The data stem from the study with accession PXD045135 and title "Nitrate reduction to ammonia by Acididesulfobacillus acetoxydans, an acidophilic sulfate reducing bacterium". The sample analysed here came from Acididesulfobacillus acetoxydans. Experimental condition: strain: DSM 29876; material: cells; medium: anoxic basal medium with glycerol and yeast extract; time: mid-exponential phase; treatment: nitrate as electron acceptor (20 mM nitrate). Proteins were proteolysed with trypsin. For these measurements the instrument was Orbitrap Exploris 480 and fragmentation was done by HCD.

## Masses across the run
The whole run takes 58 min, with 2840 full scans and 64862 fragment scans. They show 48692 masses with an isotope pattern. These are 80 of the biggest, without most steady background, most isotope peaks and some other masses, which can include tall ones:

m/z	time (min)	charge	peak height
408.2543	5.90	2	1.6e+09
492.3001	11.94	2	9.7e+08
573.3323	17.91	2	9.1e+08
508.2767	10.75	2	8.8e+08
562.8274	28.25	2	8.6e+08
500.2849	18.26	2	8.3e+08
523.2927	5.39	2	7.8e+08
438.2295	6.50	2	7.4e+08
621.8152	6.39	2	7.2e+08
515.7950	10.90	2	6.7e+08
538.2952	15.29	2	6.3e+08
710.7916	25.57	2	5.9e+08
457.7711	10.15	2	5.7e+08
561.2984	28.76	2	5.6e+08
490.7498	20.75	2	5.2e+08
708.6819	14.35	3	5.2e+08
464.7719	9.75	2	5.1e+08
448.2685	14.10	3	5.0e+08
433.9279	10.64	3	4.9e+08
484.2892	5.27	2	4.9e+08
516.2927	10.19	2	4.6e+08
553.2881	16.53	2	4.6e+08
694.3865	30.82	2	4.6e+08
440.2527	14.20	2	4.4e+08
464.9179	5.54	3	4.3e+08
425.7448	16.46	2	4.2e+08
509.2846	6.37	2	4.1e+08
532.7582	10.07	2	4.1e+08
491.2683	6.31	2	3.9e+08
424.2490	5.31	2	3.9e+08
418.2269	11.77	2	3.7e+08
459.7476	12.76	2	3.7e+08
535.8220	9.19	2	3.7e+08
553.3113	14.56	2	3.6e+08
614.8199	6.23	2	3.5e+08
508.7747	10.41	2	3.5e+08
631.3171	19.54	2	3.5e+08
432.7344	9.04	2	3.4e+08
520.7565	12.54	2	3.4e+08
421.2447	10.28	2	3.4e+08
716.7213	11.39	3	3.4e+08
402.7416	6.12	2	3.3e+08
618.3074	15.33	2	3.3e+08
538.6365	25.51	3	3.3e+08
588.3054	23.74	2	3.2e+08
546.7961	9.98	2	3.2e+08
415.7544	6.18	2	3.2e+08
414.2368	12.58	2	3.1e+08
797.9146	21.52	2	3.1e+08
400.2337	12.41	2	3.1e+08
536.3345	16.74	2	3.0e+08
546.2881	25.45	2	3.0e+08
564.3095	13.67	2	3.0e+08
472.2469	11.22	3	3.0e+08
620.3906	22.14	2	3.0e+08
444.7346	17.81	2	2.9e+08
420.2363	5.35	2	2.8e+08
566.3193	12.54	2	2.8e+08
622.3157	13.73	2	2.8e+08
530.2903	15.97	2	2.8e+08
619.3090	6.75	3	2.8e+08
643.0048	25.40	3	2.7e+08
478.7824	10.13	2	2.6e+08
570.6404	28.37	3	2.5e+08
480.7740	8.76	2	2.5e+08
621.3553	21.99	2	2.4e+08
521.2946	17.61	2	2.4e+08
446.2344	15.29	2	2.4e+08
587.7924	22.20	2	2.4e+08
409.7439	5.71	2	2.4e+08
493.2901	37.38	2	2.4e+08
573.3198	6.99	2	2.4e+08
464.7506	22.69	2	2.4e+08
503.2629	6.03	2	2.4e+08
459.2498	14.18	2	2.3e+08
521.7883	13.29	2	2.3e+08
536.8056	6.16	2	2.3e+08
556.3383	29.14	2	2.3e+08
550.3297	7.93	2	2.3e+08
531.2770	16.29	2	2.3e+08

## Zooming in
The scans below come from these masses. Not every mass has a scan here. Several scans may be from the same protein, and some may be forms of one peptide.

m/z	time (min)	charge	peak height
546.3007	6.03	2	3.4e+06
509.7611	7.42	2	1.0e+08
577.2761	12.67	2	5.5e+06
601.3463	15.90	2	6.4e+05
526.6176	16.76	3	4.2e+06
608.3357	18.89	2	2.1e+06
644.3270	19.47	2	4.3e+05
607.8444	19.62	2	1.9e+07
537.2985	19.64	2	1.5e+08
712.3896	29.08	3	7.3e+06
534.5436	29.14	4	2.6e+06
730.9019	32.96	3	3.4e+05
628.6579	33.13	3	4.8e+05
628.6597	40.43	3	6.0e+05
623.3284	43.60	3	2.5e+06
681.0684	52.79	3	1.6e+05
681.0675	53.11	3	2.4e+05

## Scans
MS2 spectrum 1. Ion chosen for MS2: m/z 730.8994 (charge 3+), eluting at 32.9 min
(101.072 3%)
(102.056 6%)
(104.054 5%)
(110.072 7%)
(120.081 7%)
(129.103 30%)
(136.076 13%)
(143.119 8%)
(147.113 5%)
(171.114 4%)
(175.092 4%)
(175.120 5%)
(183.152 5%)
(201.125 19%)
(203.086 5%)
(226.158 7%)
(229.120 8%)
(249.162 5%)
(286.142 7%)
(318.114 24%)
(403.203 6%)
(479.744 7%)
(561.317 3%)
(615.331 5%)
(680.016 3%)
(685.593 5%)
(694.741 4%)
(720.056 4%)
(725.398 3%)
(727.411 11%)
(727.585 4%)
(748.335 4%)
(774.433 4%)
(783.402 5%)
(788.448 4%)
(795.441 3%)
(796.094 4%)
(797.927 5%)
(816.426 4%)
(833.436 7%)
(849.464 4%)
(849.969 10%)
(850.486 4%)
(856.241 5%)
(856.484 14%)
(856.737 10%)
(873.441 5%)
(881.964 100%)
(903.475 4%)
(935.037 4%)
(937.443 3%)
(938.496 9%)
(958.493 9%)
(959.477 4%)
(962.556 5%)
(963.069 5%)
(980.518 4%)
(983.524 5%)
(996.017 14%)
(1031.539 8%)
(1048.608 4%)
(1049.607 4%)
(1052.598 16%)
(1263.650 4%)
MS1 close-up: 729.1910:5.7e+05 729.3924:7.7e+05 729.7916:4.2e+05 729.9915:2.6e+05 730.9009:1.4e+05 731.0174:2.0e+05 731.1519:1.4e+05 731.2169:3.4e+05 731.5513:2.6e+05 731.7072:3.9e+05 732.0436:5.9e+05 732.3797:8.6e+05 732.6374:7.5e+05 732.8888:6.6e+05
Rank 1: unidentified

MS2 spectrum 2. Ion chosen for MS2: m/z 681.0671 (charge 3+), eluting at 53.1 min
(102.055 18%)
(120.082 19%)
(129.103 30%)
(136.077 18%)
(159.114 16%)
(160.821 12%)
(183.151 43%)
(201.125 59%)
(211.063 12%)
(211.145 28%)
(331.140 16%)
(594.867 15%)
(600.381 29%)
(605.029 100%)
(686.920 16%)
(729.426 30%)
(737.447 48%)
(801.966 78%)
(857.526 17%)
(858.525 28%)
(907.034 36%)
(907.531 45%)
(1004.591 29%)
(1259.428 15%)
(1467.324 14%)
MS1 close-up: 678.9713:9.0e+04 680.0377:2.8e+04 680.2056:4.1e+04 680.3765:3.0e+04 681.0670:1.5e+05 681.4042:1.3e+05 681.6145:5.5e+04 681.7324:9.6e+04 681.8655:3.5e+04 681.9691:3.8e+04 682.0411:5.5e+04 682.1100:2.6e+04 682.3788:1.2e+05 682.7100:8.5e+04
Rank 1: EVPLETALALFKEGVGLVR, probability 99%
Ions assigned: 600.381 (y(6)+); 729.426 (y(7)+); 857.526 (y(8)+); 1004.591 (y(9)+); 686.920 (y(13)++); 737.447 (y(14)++); 801.966 (y(15)++); 907.034 (y(17)++); 605.029 (y(17)+++); 102.055 (a(1)+); 201.125 (a(2)+); 183.151 (internal PL-CO); 211.145 (internal PL); 120.082 (imm. F); 907.531 (y(17)++ 13C)

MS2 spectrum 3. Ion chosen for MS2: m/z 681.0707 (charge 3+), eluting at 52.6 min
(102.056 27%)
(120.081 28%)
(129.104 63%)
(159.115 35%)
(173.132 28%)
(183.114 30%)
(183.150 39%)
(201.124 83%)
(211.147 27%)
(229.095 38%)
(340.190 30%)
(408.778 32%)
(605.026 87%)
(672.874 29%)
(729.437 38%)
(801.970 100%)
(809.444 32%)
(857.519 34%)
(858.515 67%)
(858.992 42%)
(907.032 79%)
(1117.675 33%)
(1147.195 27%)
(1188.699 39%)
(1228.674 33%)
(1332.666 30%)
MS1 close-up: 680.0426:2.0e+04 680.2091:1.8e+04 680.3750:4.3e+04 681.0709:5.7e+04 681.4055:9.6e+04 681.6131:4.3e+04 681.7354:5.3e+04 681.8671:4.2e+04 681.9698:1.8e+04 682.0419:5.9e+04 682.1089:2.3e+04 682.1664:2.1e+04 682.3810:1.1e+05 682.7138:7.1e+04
The same precursor as scan 2. Shared peaks include scan 2's y(7)+, y(8)+, y(15)++, y(17)++ and y(17)+++.
Rank 1: EVPLETALALFKEGVGLVR, probability 90%
Ions assigned: 729.437 (y(7)+); 857.519 (y(8)+); 1117.675 (y(10)+); 1188.699 (y(11)+); 801.970 (y(15)++); 858.515 (y(16)++); 907.032 (y(17)++); 605.026 (y(17)+++); 102.056 (a(1)+); 201.124 (a(2)+); 183.150 (internal PL-CO); 211.147 (internal PL); 340.190 (internal PLE); 120.081 (imm. F)

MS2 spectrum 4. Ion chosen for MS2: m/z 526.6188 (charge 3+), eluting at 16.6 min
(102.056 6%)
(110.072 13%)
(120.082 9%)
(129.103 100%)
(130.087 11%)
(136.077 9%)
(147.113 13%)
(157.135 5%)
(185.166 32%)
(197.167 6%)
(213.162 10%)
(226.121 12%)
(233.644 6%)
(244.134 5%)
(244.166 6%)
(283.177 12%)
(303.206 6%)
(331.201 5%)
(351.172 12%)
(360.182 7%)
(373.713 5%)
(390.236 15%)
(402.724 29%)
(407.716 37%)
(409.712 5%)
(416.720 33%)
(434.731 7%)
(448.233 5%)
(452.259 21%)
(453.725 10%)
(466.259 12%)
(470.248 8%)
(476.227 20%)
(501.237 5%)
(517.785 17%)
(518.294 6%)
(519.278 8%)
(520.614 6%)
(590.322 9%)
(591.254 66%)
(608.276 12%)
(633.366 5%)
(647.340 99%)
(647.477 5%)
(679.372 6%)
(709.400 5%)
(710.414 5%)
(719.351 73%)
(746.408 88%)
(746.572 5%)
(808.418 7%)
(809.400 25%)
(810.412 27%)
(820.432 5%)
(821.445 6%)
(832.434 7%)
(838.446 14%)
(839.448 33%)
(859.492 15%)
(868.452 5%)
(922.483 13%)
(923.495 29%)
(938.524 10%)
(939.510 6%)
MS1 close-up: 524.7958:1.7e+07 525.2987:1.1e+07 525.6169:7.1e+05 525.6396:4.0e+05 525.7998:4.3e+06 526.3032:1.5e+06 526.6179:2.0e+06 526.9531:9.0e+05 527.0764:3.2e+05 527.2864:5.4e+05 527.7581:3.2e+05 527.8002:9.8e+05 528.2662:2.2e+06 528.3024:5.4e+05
Rank 1: RDGFDKIVGAESGVK, probability 99%
Ions assigned: 147.113 (y(1)+); 303.206 (y(3)+); 390.236 (y(4)+); 519.278 (y(5)+); 590.322 (y(6)+); 647.340 (y(7)+); 746.408 (y(8)+); 373.713 (y(8)++); 859.492 (y(9)+); 476.227 (b(4)+); 591.254 (b(5)+); 719.351 (b(6)+); 360.182 (b(6)++); 832.434 (b(7)+); 416.720 (b(7)++); 466.259 (b(8)++); 129.103 (y(1)-H2O+); 130.087 (y(1)-NH3+); 351.172 (b(6)-H2O++); 407.716 (b(7)-H2O++); 448.233 (a(4)+); 520.614 (p-H2O+++); 185.166 (internal IV-CO); 213.162 (internal IV); 102.056 (imm. E); 120.082 (imm. F)

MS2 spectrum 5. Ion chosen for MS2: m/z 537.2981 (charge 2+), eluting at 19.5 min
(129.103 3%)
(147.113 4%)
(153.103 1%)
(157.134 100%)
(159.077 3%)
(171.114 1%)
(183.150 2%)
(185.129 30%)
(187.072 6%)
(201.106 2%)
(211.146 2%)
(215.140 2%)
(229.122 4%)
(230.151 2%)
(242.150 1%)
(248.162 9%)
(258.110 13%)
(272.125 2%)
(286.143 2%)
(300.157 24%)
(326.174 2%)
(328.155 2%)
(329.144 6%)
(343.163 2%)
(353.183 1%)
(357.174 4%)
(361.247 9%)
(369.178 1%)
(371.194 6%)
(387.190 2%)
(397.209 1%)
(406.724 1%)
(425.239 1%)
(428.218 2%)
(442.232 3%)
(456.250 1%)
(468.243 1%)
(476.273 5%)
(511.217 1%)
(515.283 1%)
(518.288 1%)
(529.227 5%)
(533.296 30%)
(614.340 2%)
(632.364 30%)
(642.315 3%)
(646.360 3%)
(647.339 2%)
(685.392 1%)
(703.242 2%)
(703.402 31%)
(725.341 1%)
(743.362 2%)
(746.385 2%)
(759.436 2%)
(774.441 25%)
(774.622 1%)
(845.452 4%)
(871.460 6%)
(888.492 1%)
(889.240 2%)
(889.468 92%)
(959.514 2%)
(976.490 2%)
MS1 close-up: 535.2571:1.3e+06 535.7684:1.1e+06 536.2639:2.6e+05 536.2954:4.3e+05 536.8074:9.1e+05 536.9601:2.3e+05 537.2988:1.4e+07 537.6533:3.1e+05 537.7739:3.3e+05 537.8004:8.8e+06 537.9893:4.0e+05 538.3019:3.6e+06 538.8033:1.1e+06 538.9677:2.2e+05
Rank 1: AIDAAVGDLTK, probability 99%
Ions assigned: 147.113 (y(1)+); 248.162 (y(2)+); 361.247 (y(3)+); 476.273 (y(4)+); 533.296 (y(5)+); 632.364 (y(6)+); 703.402 (y(7)+); 774.441 (y(8)+); 889.468 (y(9)+); 185.129 (b(2)+); 300.157 (b(3)+); 371.194 (b(4)+); 442.232 (b(5)+); 129.103 (y(1)-H2O+); 230.151 (y(2)-H2O+); 515.283 (y(5)-H2O+); 685.392 (y(7)-H2O+); 871.460 (y(9)-H2O+); 353.183 (b(4)-H2O+); 157.134 (a(2)+); 159.077 (internal DA-CO); 171.114 (internal AV); 187.072 (internal DA); 215.140 (internal LT); 242.150 (internal AAV); 258.110 (internal DAA); 272.125 (internal VGD); 286.143 (internal GDL); 343.163 (internal AVGD); 387.190 (internal GDLT)

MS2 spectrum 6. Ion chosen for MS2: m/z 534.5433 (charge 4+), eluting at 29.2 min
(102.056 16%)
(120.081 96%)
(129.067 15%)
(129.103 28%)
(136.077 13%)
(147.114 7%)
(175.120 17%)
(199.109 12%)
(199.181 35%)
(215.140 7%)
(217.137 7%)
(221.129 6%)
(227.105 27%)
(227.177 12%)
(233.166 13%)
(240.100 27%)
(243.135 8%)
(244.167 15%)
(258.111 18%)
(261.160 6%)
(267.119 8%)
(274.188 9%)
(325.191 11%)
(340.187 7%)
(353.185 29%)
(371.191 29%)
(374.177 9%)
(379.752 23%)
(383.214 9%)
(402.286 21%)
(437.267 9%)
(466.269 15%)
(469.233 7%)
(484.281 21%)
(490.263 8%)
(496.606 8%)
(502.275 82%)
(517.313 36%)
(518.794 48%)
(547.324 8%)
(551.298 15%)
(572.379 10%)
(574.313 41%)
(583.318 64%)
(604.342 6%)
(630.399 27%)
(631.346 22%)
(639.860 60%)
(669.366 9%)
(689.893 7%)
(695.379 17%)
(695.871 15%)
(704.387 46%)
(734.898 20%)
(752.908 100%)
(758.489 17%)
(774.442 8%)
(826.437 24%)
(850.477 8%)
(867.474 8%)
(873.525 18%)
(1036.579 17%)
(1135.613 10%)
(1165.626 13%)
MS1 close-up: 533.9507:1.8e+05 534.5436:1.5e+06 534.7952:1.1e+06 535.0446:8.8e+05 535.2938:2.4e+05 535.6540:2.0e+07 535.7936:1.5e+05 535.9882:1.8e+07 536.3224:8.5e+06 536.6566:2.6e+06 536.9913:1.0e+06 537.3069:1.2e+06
Rank 1: EQIIFPEIEYDKIDKVR, probability 99%
Ions assigned: 175.120 (y(1)+); 274.188 (y(2)+); 402.286 (y(3)+); 517.313 (y(4)+); 630.399 (y(5)+); 758.489 (y(6)+); 379.752 (y(6)++); 873.525 (y(7)+); 437.267 (y(7)++); 1036.579 (y(8)+); 518.794 (y(8)++); 1165.626 (y(9)+); 583.318 (y(9)++); 639.860 (y(10)++); 704.387 (y(11)++); 752.908 (y(12)++); 502.275 (y(12)+++); 826.437 (y(13)++); 551.298 (y(13)+++); 669.366 (y(16)+++); 258.111 (b(2)+); 371.191 (b(3)+); 484.281 (b(4)+); 631.346 (b(5)+); 574.313 (y(9)-H2O++); 695.379 (y(11)-H2O++); 695.871 (y(11)-NH3++); 240.100 (b(2)-H2O+); 353.185 (b(3)-H2O+); 466.269 (b(4)-H2O+); 102.056 (a(1)+); 199.109 (internal PE-CO); 199.181 (internal II-CO); 215.140 (internal EI-CO); 227.105 (internal PE); 227.177 (internal II); 233.166 (internal IF-CO); 243.135 (internal EI); 261.160 (internal IF); 340.187 (internal PEI); 469.233 (internal PEIE); 120.081 (imm. F); 136.077 (imm. Y)

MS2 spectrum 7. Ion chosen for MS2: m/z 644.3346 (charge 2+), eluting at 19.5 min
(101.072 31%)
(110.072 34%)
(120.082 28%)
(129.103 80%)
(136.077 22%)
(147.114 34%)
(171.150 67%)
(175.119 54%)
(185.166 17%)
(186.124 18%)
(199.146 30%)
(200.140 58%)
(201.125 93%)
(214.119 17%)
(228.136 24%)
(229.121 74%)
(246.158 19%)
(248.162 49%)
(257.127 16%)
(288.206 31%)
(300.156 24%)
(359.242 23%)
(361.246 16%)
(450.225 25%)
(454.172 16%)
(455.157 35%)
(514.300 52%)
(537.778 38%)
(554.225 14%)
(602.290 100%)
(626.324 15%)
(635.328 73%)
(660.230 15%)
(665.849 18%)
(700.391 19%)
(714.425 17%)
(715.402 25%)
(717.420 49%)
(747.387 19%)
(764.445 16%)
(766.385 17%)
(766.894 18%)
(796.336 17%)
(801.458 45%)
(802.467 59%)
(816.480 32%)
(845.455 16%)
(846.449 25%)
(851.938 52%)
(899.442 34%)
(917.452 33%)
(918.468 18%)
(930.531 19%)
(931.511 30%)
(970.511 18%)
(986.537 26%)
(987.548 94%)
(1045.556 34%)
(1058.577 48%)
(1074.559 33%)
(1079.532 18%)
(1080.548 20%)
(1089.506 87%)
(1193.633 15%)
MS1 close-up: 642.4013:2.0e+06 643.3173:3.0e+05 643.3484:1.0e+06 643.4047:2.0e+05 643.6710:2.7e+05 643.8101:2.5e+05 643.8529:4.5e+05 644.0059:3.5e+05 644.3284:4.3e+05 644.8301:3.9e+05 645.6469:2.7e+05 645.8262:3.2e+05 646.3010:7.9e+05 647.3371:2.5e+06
Rank 1: QNNDVQDLITK, probability 99%
Ions assigned: 147.114 (y(1)+); 248.162 (y(2)+); 361.246 (y(3)+); 717.420 (y(6)+); 816.480 (y(7)+); 931.511 (y(8)+); 1045.556 (y(9)+); 129.103 (y(1)-H2O+); 700.391 (y(6)-NH3+); 454.172 (b(4)-H2O+); 455.157 (b(4)-NH3+); 554.225 (b(5)-NH3+); 796.336 (b(7)-H2O+); 101.072 (a(1)+); 635.328 (p-H2O++)
Another precursor seems to contribute: DLAGQSNQILAR (2+, m/z 643.35): 175.119 (y(1)+); 229.121 (b(2)+); 246.158 (y(2)+); 300.156 (b(3)+); 359.242 (y(3)+); 714.425 (y(6)+); 801.458 (y(7)+); 986.537 (y(9)+)

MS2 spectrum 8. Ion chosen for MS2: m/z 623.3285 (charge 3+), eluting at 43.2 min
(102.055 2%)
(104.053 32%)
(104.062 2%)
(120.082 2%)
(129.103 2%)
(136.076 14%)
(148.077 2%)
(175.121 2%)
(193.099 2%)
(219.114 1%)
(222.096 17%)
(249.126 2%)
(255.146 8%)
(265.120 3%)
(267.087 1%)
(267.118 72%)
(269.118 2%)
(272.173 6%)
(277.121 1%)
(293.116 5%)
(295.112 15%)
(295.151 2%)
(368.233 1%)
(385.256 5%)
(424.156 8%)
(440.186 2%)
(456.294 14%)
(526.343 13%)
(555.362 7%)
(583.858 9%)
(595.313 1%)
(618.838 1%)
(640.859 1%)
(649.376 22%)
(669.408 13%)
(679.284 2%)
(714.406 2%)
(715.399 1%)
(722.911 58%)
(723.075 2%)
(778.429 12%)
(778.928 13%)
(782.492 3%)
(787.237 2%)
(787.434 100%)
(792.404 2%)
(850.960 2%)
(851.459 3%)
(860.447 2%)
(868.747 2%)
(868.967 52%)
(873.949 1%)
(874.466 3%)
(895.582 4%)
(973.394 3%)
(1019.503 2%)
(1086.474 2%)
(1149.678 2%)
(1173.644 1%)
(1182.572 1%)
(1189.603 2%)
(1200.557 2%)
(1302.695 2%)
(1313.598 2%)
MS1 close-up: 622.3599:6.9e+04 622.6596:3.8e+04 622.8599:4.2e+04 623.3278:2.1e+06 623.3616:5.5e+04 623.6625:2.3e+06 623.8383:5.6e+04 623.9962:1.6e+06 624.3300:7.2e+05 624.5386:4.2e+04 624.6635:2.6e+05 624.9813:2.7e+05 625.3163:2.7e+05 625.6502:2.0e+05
Rank 1: MYEFMDRLLNVALPR, probability 99%
Ions assigned: 175.121 (y(1)+); 272.173 (y(2)+); 385.256 (y(3)+); 456.294 (y(4)+); 555.362 (y(5)+); 669.408 (y(6)+); 782.492 (y(7)+); 895.582 (y(8)+); 526.343 (y(9)++); 583.858 (y(10)++); 649.376 (y(11)++); 722.911 (y(12)++); 787.434 (y(13)++); 868.967 (y(14)++); 295.112 (b(2)+); 424.156 (b(3)+); 973.394 (b(7)+); 1086.474 (b(8)+); 1313.598 (b(10)+); 255.146 (y(2)-NH3+); 368.233 (y(3)-NH3+); 1149.678 (y(10)-NH3+); 640.859 (y(11)-NH3++); 714.406 (y(12)-NH3++); 778.429 (y(13)-H2O++); 778.928 (y(13)-NH3++); 860.447 (y(14)-NH3++); 267.118 (a(2)+); 249.126 (internal EF-CO); 265.120 (internal YE-CO); 277.121 (internal EF); 293.116 (internal YE); 440.186 (internal YEF); 102.055 (imm. E); 104.053 (imm. M); 120.082 (imm. F); 136.076 (imm. Y)

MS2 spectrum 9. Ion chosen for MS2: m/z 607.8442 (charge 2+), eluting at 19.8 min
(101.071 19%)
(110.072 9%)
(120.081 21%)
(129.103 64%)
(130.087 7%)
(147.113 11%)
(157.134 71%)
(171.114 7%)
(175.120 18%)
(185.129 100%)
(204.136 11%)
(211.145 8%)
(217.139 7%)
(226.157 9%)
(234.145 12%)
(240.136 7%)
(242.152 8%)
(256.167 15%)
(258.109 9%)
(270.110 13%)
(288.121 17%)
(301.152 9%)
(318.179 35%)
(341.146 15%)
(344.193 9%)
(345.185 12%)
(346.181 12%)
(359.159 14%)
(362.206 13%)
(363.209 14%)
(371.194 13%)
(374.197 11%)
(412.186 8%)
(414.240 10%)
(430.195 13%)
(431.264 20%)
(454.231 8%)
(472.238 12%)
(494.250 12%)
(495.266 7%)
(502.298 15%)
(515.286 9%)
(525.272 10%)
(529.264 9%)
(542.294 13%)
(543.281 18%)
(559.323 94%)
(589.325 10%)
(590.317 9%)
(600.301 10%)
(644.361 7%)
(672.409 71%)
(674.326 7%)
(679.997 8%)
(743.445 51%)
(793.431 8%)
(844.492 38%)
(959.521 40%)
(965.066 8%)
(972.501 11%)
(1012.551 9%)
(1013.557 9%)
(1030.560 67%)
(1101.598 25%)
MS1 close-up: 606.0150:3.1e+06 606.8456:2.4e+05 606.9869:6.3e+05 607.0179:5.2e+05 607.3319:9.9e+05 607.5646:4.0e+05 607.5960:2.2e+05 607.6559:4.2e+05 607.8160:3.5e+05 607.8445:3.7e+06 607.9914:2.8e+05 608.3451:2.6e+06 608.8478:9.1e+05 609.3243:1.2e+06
Rank 1: LAADTAIGAINGK, probability 99%
Ions assigned: 147.113 (y(1)+); 204.136 (y(2)+); 318.179 (y(3)+); 431.264 (y(4)+); 502.298 (y(5)+); 559.323 (y(6)+); 672.409 (y(7)+); 743.445 (y(8)+); 844.492 (y(9)+); 959.521 (y(10)+); 1030.560 (y(11)+); 1101.598 (y(12)+); 185.129 (b(2)+); 256.167 (b(3)+); 371.194 (b(4)+); 472.238 (b(5)+); 543.281 (b(6)+); 129.103 (y(1)-H2O+); 130.087 (y(1)-NH3+); 301.152 (y(3)-NH3+); 414.240 (y(4)-NH3+); 542.294 (y(6)-NH3+); 1012.551 (y(11)-H2O+); 454.231 (b(5)-H2O+); 525.272 (b(6)-H2O+); 157.134 (a(2)+); 515.286 (a(6)+); 171.114 (internal IG); 242.152 (internal AIG); 258.109 (internal AAD); 270.110 (internal ADT-H2O); 288.121 (internal ADT); 359.159 (internal AADT); 1013.557 (y(11)-H2O+ 13C)

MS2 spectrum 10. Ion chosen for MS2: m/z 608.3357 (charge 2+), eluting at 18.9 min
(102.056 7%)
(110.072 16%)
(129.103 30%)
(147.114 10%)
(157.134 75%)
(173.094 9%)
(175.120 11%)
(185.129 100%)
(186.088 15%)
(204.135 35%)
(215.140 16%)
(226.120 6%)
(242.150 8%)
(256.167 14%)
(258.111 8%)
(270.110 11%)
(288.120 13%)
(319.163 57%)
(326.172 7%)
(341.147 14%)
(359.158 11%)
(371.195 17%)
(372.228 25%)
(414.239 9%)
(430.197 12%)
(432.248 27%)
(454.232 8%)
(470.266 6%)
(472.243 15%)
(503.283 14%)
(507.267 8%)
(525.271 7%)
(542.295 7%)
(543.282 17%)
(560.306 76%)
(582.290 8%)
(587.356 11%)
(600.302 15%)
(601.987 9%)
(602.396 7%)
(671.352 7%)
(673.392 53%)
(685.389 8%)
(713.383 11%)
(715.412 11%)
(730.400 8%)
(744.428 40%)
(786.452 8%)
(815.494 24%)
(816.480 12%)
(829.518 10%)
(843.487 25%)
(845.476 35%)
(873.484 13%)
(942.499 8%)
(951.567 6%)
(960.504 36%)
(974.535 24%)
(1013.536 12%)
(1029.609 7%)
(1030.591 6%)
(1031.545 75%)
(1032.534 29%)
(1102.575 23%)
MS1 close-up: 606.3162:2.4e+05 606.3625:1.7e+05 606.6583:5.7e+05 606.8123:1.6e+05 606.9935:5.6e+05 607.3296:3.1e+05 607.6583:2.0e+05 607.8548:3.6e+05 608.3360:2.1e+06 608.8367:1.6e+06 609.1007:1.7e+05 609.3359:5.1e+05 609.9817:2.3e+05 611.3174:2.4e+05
Compared with scan 9, this peptide measures about 0.98 Da heavier. Recurring here: scan 9's b(2)+, b(3)+, b(4)+, b(5)+, b(6)+, y(1)+ and y(2)+. Moved by the same mass: scan 9's y(3)+ to 319.163, y(4)+ to 432.248, y(5)+ to 503.283, y(6)+ to 560.306, y(7)+ to 673.392.
Rank 1: LAADTAIGAIN[Deamidated]GK, probability 99%
Ions assigned: 147.114 (y(1)+); 204.135 (y(2)+); 319.163 (y(3)+); 432.248 (y(4)+); 503.283 (y(5)+); 560.306 (y(6)+); 673.392 (y(7)+); 744.428 (y(8)+); 845.476 (y(9)+); 960.504 (y(10)+); 1031.545 (y(11)+); 1102.575 (y(12)+); 185.129 (b(2)+); 256.167 (b(3)+); 371.195 (b(4)+); 472.243 (b(5)+); 543.282 (b(6)+); 713.383 (b(8)+); 129.103 (y(1)-H2O+); 414.239 (y(9)-H2O++); 942.499 (y(10)-H2O+); 1013.536 (y(11)-H2O+); 507.267 (y(11)-H2O++); 454.232 (b(5)-H2O+); 525.271 (b(6)-H2O+); 157.134 (a(2)+); 685.389 (a(8)+); 173.094 (internal TA); 242.150 (internal AIG); 258.111 (internal AAD); 270.110 (internal ADT-H2O); 288.120 (internal ADT); 359.158 (internal AADT)

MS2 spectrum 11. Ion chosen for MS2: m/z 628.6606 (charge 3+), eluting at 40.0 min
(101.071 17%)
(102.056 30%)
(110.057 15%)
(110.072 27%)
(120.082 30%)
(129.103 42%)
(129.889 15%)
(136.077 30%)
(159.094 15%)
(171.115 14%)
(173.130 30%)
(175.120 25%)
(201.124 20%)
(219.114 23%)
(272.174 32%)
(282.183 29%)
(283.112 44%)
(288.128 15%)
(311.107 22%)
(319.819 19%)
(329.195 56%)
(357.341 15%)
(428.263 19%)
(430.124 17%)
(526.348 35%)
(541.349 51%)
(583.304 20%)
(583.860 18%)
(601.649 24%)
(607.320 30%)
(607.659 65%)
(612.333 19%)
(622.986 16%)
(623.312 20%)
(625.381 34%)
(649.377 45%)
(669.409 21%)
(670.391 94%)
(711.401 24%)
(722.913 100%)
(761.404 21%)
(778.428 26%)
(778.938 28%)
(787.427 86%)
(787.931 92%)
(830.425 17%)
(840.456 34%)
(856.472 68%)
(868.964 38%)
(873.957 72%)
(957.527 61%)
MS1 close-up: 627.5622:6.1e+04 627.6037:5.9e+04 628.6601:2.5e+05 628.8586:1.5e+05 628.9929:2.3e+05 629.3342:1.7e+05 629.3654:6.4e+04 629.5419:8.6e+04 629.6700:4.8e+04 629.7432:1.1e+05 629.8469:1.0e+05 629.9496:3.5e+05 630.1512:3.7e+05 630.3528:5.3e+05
Against scan 8, this peptide measures about 16.00 Da heavier. The peaks in common include that scan's y(2)+, y(6)+, y(9)++, y(10)++, y(11)++, y(12)++, y(13)++ and y(14)++. Shifted by that mass: scan 8's b(2)+ to 311.107.
Rank 1: M[Oxidation]YEFMDRLLNVALPR, probability 99%
Ions assigned: 175.120 (y(1)+); 272.174 (y(2)+); 669.409 (y(6)+); 526.348 (y(9)++); 583.860 (y(10)++); 649.377 (y(11)++); 722.913 (y(12)++); 787.427 (y(13)++); 868.964 (y(14)++); 311.107 (b(2)+); 778.428 (y(13)-H2O++); 283.112 (a(2)+); 622.986 (p-NH3+++); 282.183 (internal ALP); 102.056 (imm. E); 120.082 (imm. F); 136.077 (imm. Y); 787.931 (y(13)++ 13C)
Another precursor seems to contribute: LSVTWELVPGR (2+, m/z 628.86): 201.124 (b(2)+); 329.195 (y(3)+); 428.263 (y(4)+); 541.349 (y(5)+); 670.391 (y(6)+); 856.472 (y(7)+)

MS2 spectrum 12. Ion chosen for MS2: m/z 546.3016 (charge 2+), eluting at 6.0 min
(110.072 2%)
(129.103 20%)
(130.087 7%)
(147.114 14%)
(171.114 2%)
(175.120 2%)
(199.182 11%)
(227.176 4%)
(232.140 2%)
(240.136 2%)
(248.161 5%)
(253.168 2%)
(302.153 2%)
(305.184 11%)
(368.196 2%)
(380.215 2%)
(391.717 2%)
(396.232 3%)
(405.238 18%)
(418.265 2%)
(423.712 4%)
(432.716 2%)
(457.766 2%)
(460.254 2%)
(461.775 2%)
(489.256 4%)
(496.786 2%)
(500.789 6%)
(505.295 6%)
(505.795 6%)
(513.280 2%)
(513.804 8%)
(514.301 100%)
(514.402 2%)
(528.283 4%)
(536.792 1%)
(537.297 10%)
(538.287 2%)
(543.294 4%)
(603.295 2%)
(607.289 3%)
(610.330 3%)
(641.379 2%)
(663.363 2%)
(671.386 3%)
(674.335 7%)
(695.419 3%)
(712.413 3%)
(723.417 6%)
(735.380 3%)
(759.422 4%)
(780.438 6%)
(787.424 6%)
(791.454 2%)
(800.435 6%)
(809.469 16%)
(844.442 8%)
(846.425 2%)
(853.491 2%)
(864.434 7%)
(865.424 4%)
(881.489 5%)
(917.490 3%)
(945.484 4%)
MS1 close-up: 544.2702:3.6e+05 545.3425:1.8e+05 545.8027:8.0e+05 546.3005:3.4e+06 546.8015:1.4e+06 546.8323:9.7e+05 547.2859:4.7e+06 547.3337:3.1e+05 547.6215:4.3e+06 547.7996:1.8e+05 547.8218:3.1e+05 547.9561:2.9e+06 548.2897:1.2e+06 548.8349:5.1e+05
Rank 1: LREGM[Oxidation]AIGTK, probability 99%
Ions assigned: 147.114 (y(1)+); 248.161 (y(2)+); 305.184 (y(3)+); 418.265 (y(4)+); 603.295 (b(5)+); 302.153 (b(5)++); 674.335 (b(6)+); 787.424 (b(7)+); 844.442 (b(8)+); 945.484 (b(9)+); 129.103 (y(1)-H2O+); 130.087 (y(1)-NH3+); 253.168 (b(2)-NH3+); 723.417 (b(7)-CH4SO+); 780.438 (b(8)-CH4SO+); 881.489 (b(9)-CH4SO+); 759.422 (a(7)+); 917.490 (a(9)+); 514.301 (p-CH4SO++); 537.297 (p-H2O++)

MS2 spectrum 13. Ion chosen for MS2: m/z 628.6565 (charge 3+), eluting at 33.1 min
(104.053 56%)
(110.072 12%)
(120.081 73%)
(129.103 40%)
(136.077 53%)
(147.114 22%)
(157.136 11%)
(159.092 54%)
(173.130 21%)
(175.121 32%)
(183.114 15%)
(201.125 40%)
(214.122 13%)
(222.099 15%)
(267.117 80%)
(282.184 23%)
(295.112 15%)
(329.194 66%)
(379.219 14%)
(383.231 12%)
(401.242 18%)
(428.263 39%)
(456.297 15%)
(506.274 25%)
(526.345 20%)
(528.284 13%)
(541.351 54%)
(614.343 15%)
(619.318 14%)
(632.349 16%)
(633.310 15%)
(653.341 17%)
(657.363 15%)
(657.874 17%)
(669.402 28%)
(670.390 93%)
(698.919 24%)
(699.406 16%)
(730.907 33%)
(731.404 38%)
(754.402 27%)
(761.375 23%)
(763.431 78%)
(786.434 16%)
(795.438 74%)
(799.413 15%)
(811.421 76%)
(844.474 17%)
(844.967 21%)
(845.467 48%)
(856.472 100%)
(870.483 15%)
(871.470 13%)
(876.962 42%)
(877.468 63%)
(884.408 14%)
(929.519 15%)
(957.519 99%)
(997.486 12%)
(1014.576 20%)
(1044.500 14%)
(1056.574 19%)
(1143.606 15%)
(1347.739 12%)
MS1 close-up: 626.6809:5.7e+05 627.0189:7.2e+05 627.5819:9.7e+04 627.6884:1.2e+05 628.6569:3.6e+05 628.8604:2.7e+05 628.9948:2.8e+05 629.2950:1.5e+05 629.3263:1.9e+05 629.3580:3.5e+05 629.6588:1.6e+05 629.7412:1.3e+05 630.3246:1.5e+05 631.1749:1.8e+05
The same precursor as scan 11, but 7 min earlier. A modification may sit on another residue here, which would move the fragments between the two sites. The peaks in common include scan 11's y(1)+, y(6)+ and y(9)++.
Rank 1: MYEFM[Oxidation]DRLLNVALPR, probability 99%
Ions assigned: 175.121 (y(1)+); 456.297 (y(4)+); 669.402 (y(6)+); 526.345 (y(9)++); 657.363 (y(11)++); 730.907 (y(12)++); 795.438 (y(13)++); 876.962 (y(14)++); 295.112 (b(2)+); 383.231 (y(7)-NH3++); 763.431 (y(13)-CH4SO++); 786.434 (y(13)-H2O++); 844.967 (y(14)-CH4SO++); 267.117 (a(2)+); 282.184 (internal ALP); 104.053 (imm. M); 120.081 (imm. F); 136.077 (imm. Y); 731.404 (y(12)++ 13C); 877.468 (y(14)++ 13C)
Another precursor seems to contribute: LSVTWELVPGR (2+, m/z 628.86): 201.125 (b(2)+); 329.194 (y(3)+); 401.242 (b(4)+); 428.263 (y(4)+); 541.351 (y(5)+); 670.390 (y(6)+); 856.472 (y(7)+); 957.519 (y(8)+)

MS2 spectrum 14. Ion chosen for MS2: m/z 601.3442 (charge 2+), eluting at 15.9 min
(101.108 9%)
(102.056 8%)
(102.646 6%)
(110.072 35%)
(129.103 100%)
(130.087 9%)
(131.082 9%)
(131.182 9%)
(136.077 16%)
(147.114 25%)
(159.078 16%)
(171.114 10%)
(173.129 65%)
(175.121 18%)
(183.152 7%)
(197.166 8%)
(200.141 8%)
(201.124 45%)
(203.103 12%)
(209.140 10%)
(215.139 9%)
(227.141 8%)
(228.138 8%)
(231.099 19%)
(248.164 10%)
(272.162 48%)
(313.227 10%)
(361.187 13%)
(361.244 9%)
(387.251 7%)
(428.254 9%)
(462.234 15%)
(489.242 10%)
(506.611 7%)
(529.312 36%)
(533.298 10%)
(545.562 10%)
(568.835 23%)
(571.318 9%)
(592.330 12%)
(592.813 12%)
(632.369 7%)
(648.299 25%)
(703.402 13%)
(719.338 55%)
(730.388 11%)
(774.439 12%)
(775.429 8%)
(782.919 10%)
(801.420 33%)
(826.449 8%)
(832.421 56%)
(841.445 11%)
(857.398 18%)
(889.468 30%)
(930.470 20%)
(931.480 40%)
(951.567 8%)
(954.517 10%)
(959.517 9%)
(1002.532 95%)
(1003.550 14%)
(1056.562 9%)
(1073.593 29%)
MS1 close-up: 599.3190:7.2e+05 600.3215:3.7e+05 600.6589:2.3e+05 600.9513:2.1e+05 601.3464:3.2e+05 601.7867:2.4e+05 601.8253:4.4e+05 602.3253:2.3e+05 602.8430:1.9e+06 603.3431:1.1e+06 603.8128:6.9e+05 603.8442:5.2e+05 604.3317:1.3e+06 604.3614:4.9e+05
Relative to scan 5, the neutral mass is about 128.09 Da heavier. Recurring here: scan 5's y(1)+, y(2)+, y(3)+, y(5)+, y(6)+, y(7)+, y(8)+ and y(9)+. Shifted by that mass: scan 5's b(2)+ to 313.227 (b(3)+ here), b(3)+ to 428.254 (b(4)+ here).
Rank 1: KAIDAAVGDLTK, probability 99%
Ions assigned: 147.114 (y(1)+); 248.164 (y(2)+); 361.244 (y(3)+); 533.298 (y(5)+); 632.369 (y(6)+); 703.402 (y(7)+); 774.439 (y(8)+); 889.468 (y(9)+); 1073.593 (y(11)+); 200.141 (b(2)+); 313.227 (b(3)+); 428.254 (b(4)+); 841.445 (b(9)+); 954.517 (b(10)+); 129.103 (y(1)-H2O+); 130.087 (y(1)-NH3+); 1056.562 (y(11)-NH3+); 101.108 (a(1)+); 228.138 (internal AVG)

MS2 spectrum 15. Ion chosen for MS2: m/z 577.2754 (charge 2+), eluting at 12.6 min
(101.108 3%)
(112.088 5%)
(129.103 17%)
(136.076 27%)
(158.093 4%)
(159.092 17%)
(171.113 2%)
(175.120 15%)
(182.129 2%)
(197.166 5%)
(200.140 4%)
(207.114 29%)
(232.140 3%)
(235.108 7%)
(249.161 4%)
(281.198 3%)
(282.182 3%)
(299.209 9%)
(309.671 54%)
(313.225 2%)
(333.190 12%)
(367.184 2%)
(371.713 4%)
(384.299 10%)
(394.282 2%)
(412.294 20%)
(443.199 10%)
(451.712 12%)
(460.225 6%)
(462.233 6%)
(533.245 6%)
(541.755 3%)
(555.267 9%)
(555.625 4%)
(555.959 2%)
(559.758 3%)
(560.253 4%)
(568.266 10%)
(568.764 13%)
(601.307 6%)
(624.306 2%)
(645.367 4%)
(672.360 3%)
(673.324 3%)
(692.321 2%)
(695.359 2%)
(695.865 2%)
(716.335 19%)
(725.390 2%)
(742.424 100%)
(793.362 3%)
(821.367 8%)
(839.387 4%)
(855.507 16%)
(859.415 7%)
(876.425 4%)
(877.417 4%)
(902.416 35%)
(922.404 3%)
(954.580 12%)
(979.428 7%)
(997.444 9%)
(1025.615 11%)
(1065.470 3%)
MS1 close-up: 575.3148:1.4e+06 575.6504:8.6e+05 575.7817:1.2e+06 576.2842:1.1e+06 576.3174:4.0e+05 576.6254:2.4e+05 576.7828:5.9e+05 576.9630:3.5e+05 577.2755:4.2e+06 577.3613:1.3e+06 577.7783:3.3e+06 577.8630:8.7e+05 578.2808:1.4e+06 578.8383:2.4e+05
Rank 1: AYWDRETGR, probability 99%
Ions assigned: 175.120 (y(1)+); 232.140 (y(2)+); 333.190 (y(3)+); 462.233 (y(4)+); 309.671 (y(5)++); 367.184 (y(6)++); 460.225 (y(7)++); 541.755 (y(8)++); 235.108 (b(2)+); 692.321 (b(5)+); 821.367 (b(6)+); 922.404 (b(7)+); 979.428 (b(8)+); 158.093 (y(1)-NH3+); 601.307 (y(5)-NH3+); 716.335 (y(6)-NH3+); 902.416 (y(7)-NH3+); 451.712 (y(7)-NH3++); 1065.470 (y(8)-NH3+); 533.245 (y(8)-NH3++); 207.114 (a(2)+); 793.362 (a(6)+); 568.266 (p-H2O++); 568.764 (p-NH3++); 112.088 (imm. R-NH3); 136.076 (imm. Y); 159.092 (imm. W)
Another precursor seems to contribute: KAVIPAAGLGTR (2+, m/z 577.36): 200.140 (b(2)+); 299.209 (b(3)+); 412.294 (b(4)+); 645.367 (y(7)+); 742.424 (y(8)+); 855.507 (y(9)+); 954.580 (y(10)+); 1025.615 (y(11)+)

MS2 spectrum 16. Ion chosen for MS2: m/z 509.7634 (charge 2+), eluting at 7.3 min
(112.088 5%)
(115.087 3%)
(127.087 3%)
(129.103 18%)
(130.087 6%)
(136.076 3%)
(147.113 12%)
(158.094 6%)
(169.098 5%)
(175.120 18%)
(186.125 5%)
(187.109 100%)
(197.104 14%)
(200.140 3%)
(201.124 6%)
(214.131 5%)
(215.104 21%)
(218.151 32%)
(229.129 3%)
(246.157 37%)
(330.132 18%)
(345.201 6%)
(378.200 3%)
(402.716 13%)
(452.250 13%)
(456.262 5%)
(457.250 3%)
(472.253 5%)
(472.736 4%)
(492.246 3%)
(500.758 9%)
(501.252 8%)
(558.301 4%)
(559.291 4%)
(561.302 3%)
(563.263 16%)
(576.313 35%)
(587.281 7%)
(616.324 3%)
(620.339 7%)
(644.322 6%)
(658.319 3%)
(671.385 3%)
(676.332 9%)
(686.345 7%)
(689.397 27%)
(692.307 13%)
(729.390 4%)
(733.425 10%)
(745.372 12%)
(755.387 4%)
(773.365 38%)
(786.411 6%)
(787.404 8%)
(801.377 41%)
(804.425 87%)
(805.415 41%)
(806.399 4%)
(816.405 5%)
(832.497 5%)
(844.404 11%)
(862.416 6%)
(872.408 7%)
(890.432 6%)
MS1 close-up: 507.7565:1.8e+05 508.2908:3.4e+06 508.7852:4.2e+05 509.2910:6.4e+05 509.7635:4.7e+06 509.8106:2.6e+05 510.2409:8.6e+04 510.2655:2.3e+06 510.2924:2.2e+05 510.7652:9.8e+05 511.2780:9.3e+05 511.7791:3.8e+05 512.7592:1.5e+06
Rank 1: DVDISRDAK, probability 90%
Ions assigned: 147.113 (y(1)+); 218.151 (y(2)+); 576.313 (y(5)+); 689.397 (y(6)+); 345.201 (y(6)++); 804.425 (y(7)+); 402.716 (y(7)++); 452.250 (y(8)++); 215.104 (b(2)+); 330.132 (b(3)+); 686.345 (b(6)+); 801.377 (b(7)+); 872.408 (b(8)+); 129.103 (y(1)-H2O+); 130.087 (y(1)-NH3+); 200.140 (y(2)-H2O+); 201.124 (y(2)-NH3+); 472.253 (y(4)-NH3+); 558.301 (y(5)-H2O+); 559.291 (y(5)-NH3+); 671.385 (y(6)-H2O+); 786.411 (y(7)-H2O+); 787.404 (y(7)-NH3+); 187.109 (a(2)+); 500.758 (p-H2O++); 501.252 (p-NH3++); 112.088 (imm. R-NH3)

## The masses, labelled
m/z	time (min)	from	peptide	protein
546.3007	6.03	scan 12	LREGM[Oxidation]AIGTK	rplE
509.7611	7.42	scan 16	DVDISRDAK	-
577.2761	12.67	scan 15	AYWDRETGR	Uncharacterized protein (A0A8S0W776)
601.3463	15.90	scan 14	KAIDAAVGDLTK	rplE
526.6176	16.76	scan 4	RDGFDKIVGAESGVK	D-ribose-binding protein (A0A8S0W7J6)
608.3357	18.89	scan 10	LAADTAIGAIN[Deamidated]GK	D-ribose-binding protein (A0A8S0W7J6)
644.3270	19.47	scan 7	QNNDVQDLITK	D-ribose-binding protein (A0A8S0W7J6)
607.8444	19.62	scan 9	LAADTAIGAINGK	D-ribose-binding protein (A0A8S0W7J6)
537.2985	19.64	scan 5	AIDAAVGDLTK	rplE
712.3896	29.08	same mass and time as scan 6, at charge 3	EQIIFPEIEYDKIDKVR	rplE
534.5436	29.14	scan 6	EQIIFPEIEYDKIDKVR	rplE
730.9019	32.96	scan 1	not assigned	-
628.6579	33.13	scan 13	MYEFM[Oxidation]DRLLNVALPR	rplE
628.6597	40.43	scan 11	M[Oxidation]YEFMDRLLNVALPR	rplE
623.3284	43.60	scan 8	MYEFMDRLLNVALPR	rplE
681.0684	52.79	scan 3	EVPLETALALFKEGVGLVR	xseB
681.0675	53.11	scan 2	EVPLETALALFKEGVGLVR	xseB

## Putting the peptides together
- Scans 4, 7, 9 and 10: 3 peptides of D-ribose-binding protein (DEACI_0955, A0A8S0W7J6). These scans cover residues 92-102, 191-205 and 294-306 of its 342 residues.
- Scans 5, 6, 8, 11, 12, 13 and 14: 5 peptides of Large ribosomal subunit protein uL5 (rplE, A0A8S0VVW0). These scans cover residues 48-59, 79-88, 96-110 and 134-150 of its 179 residues.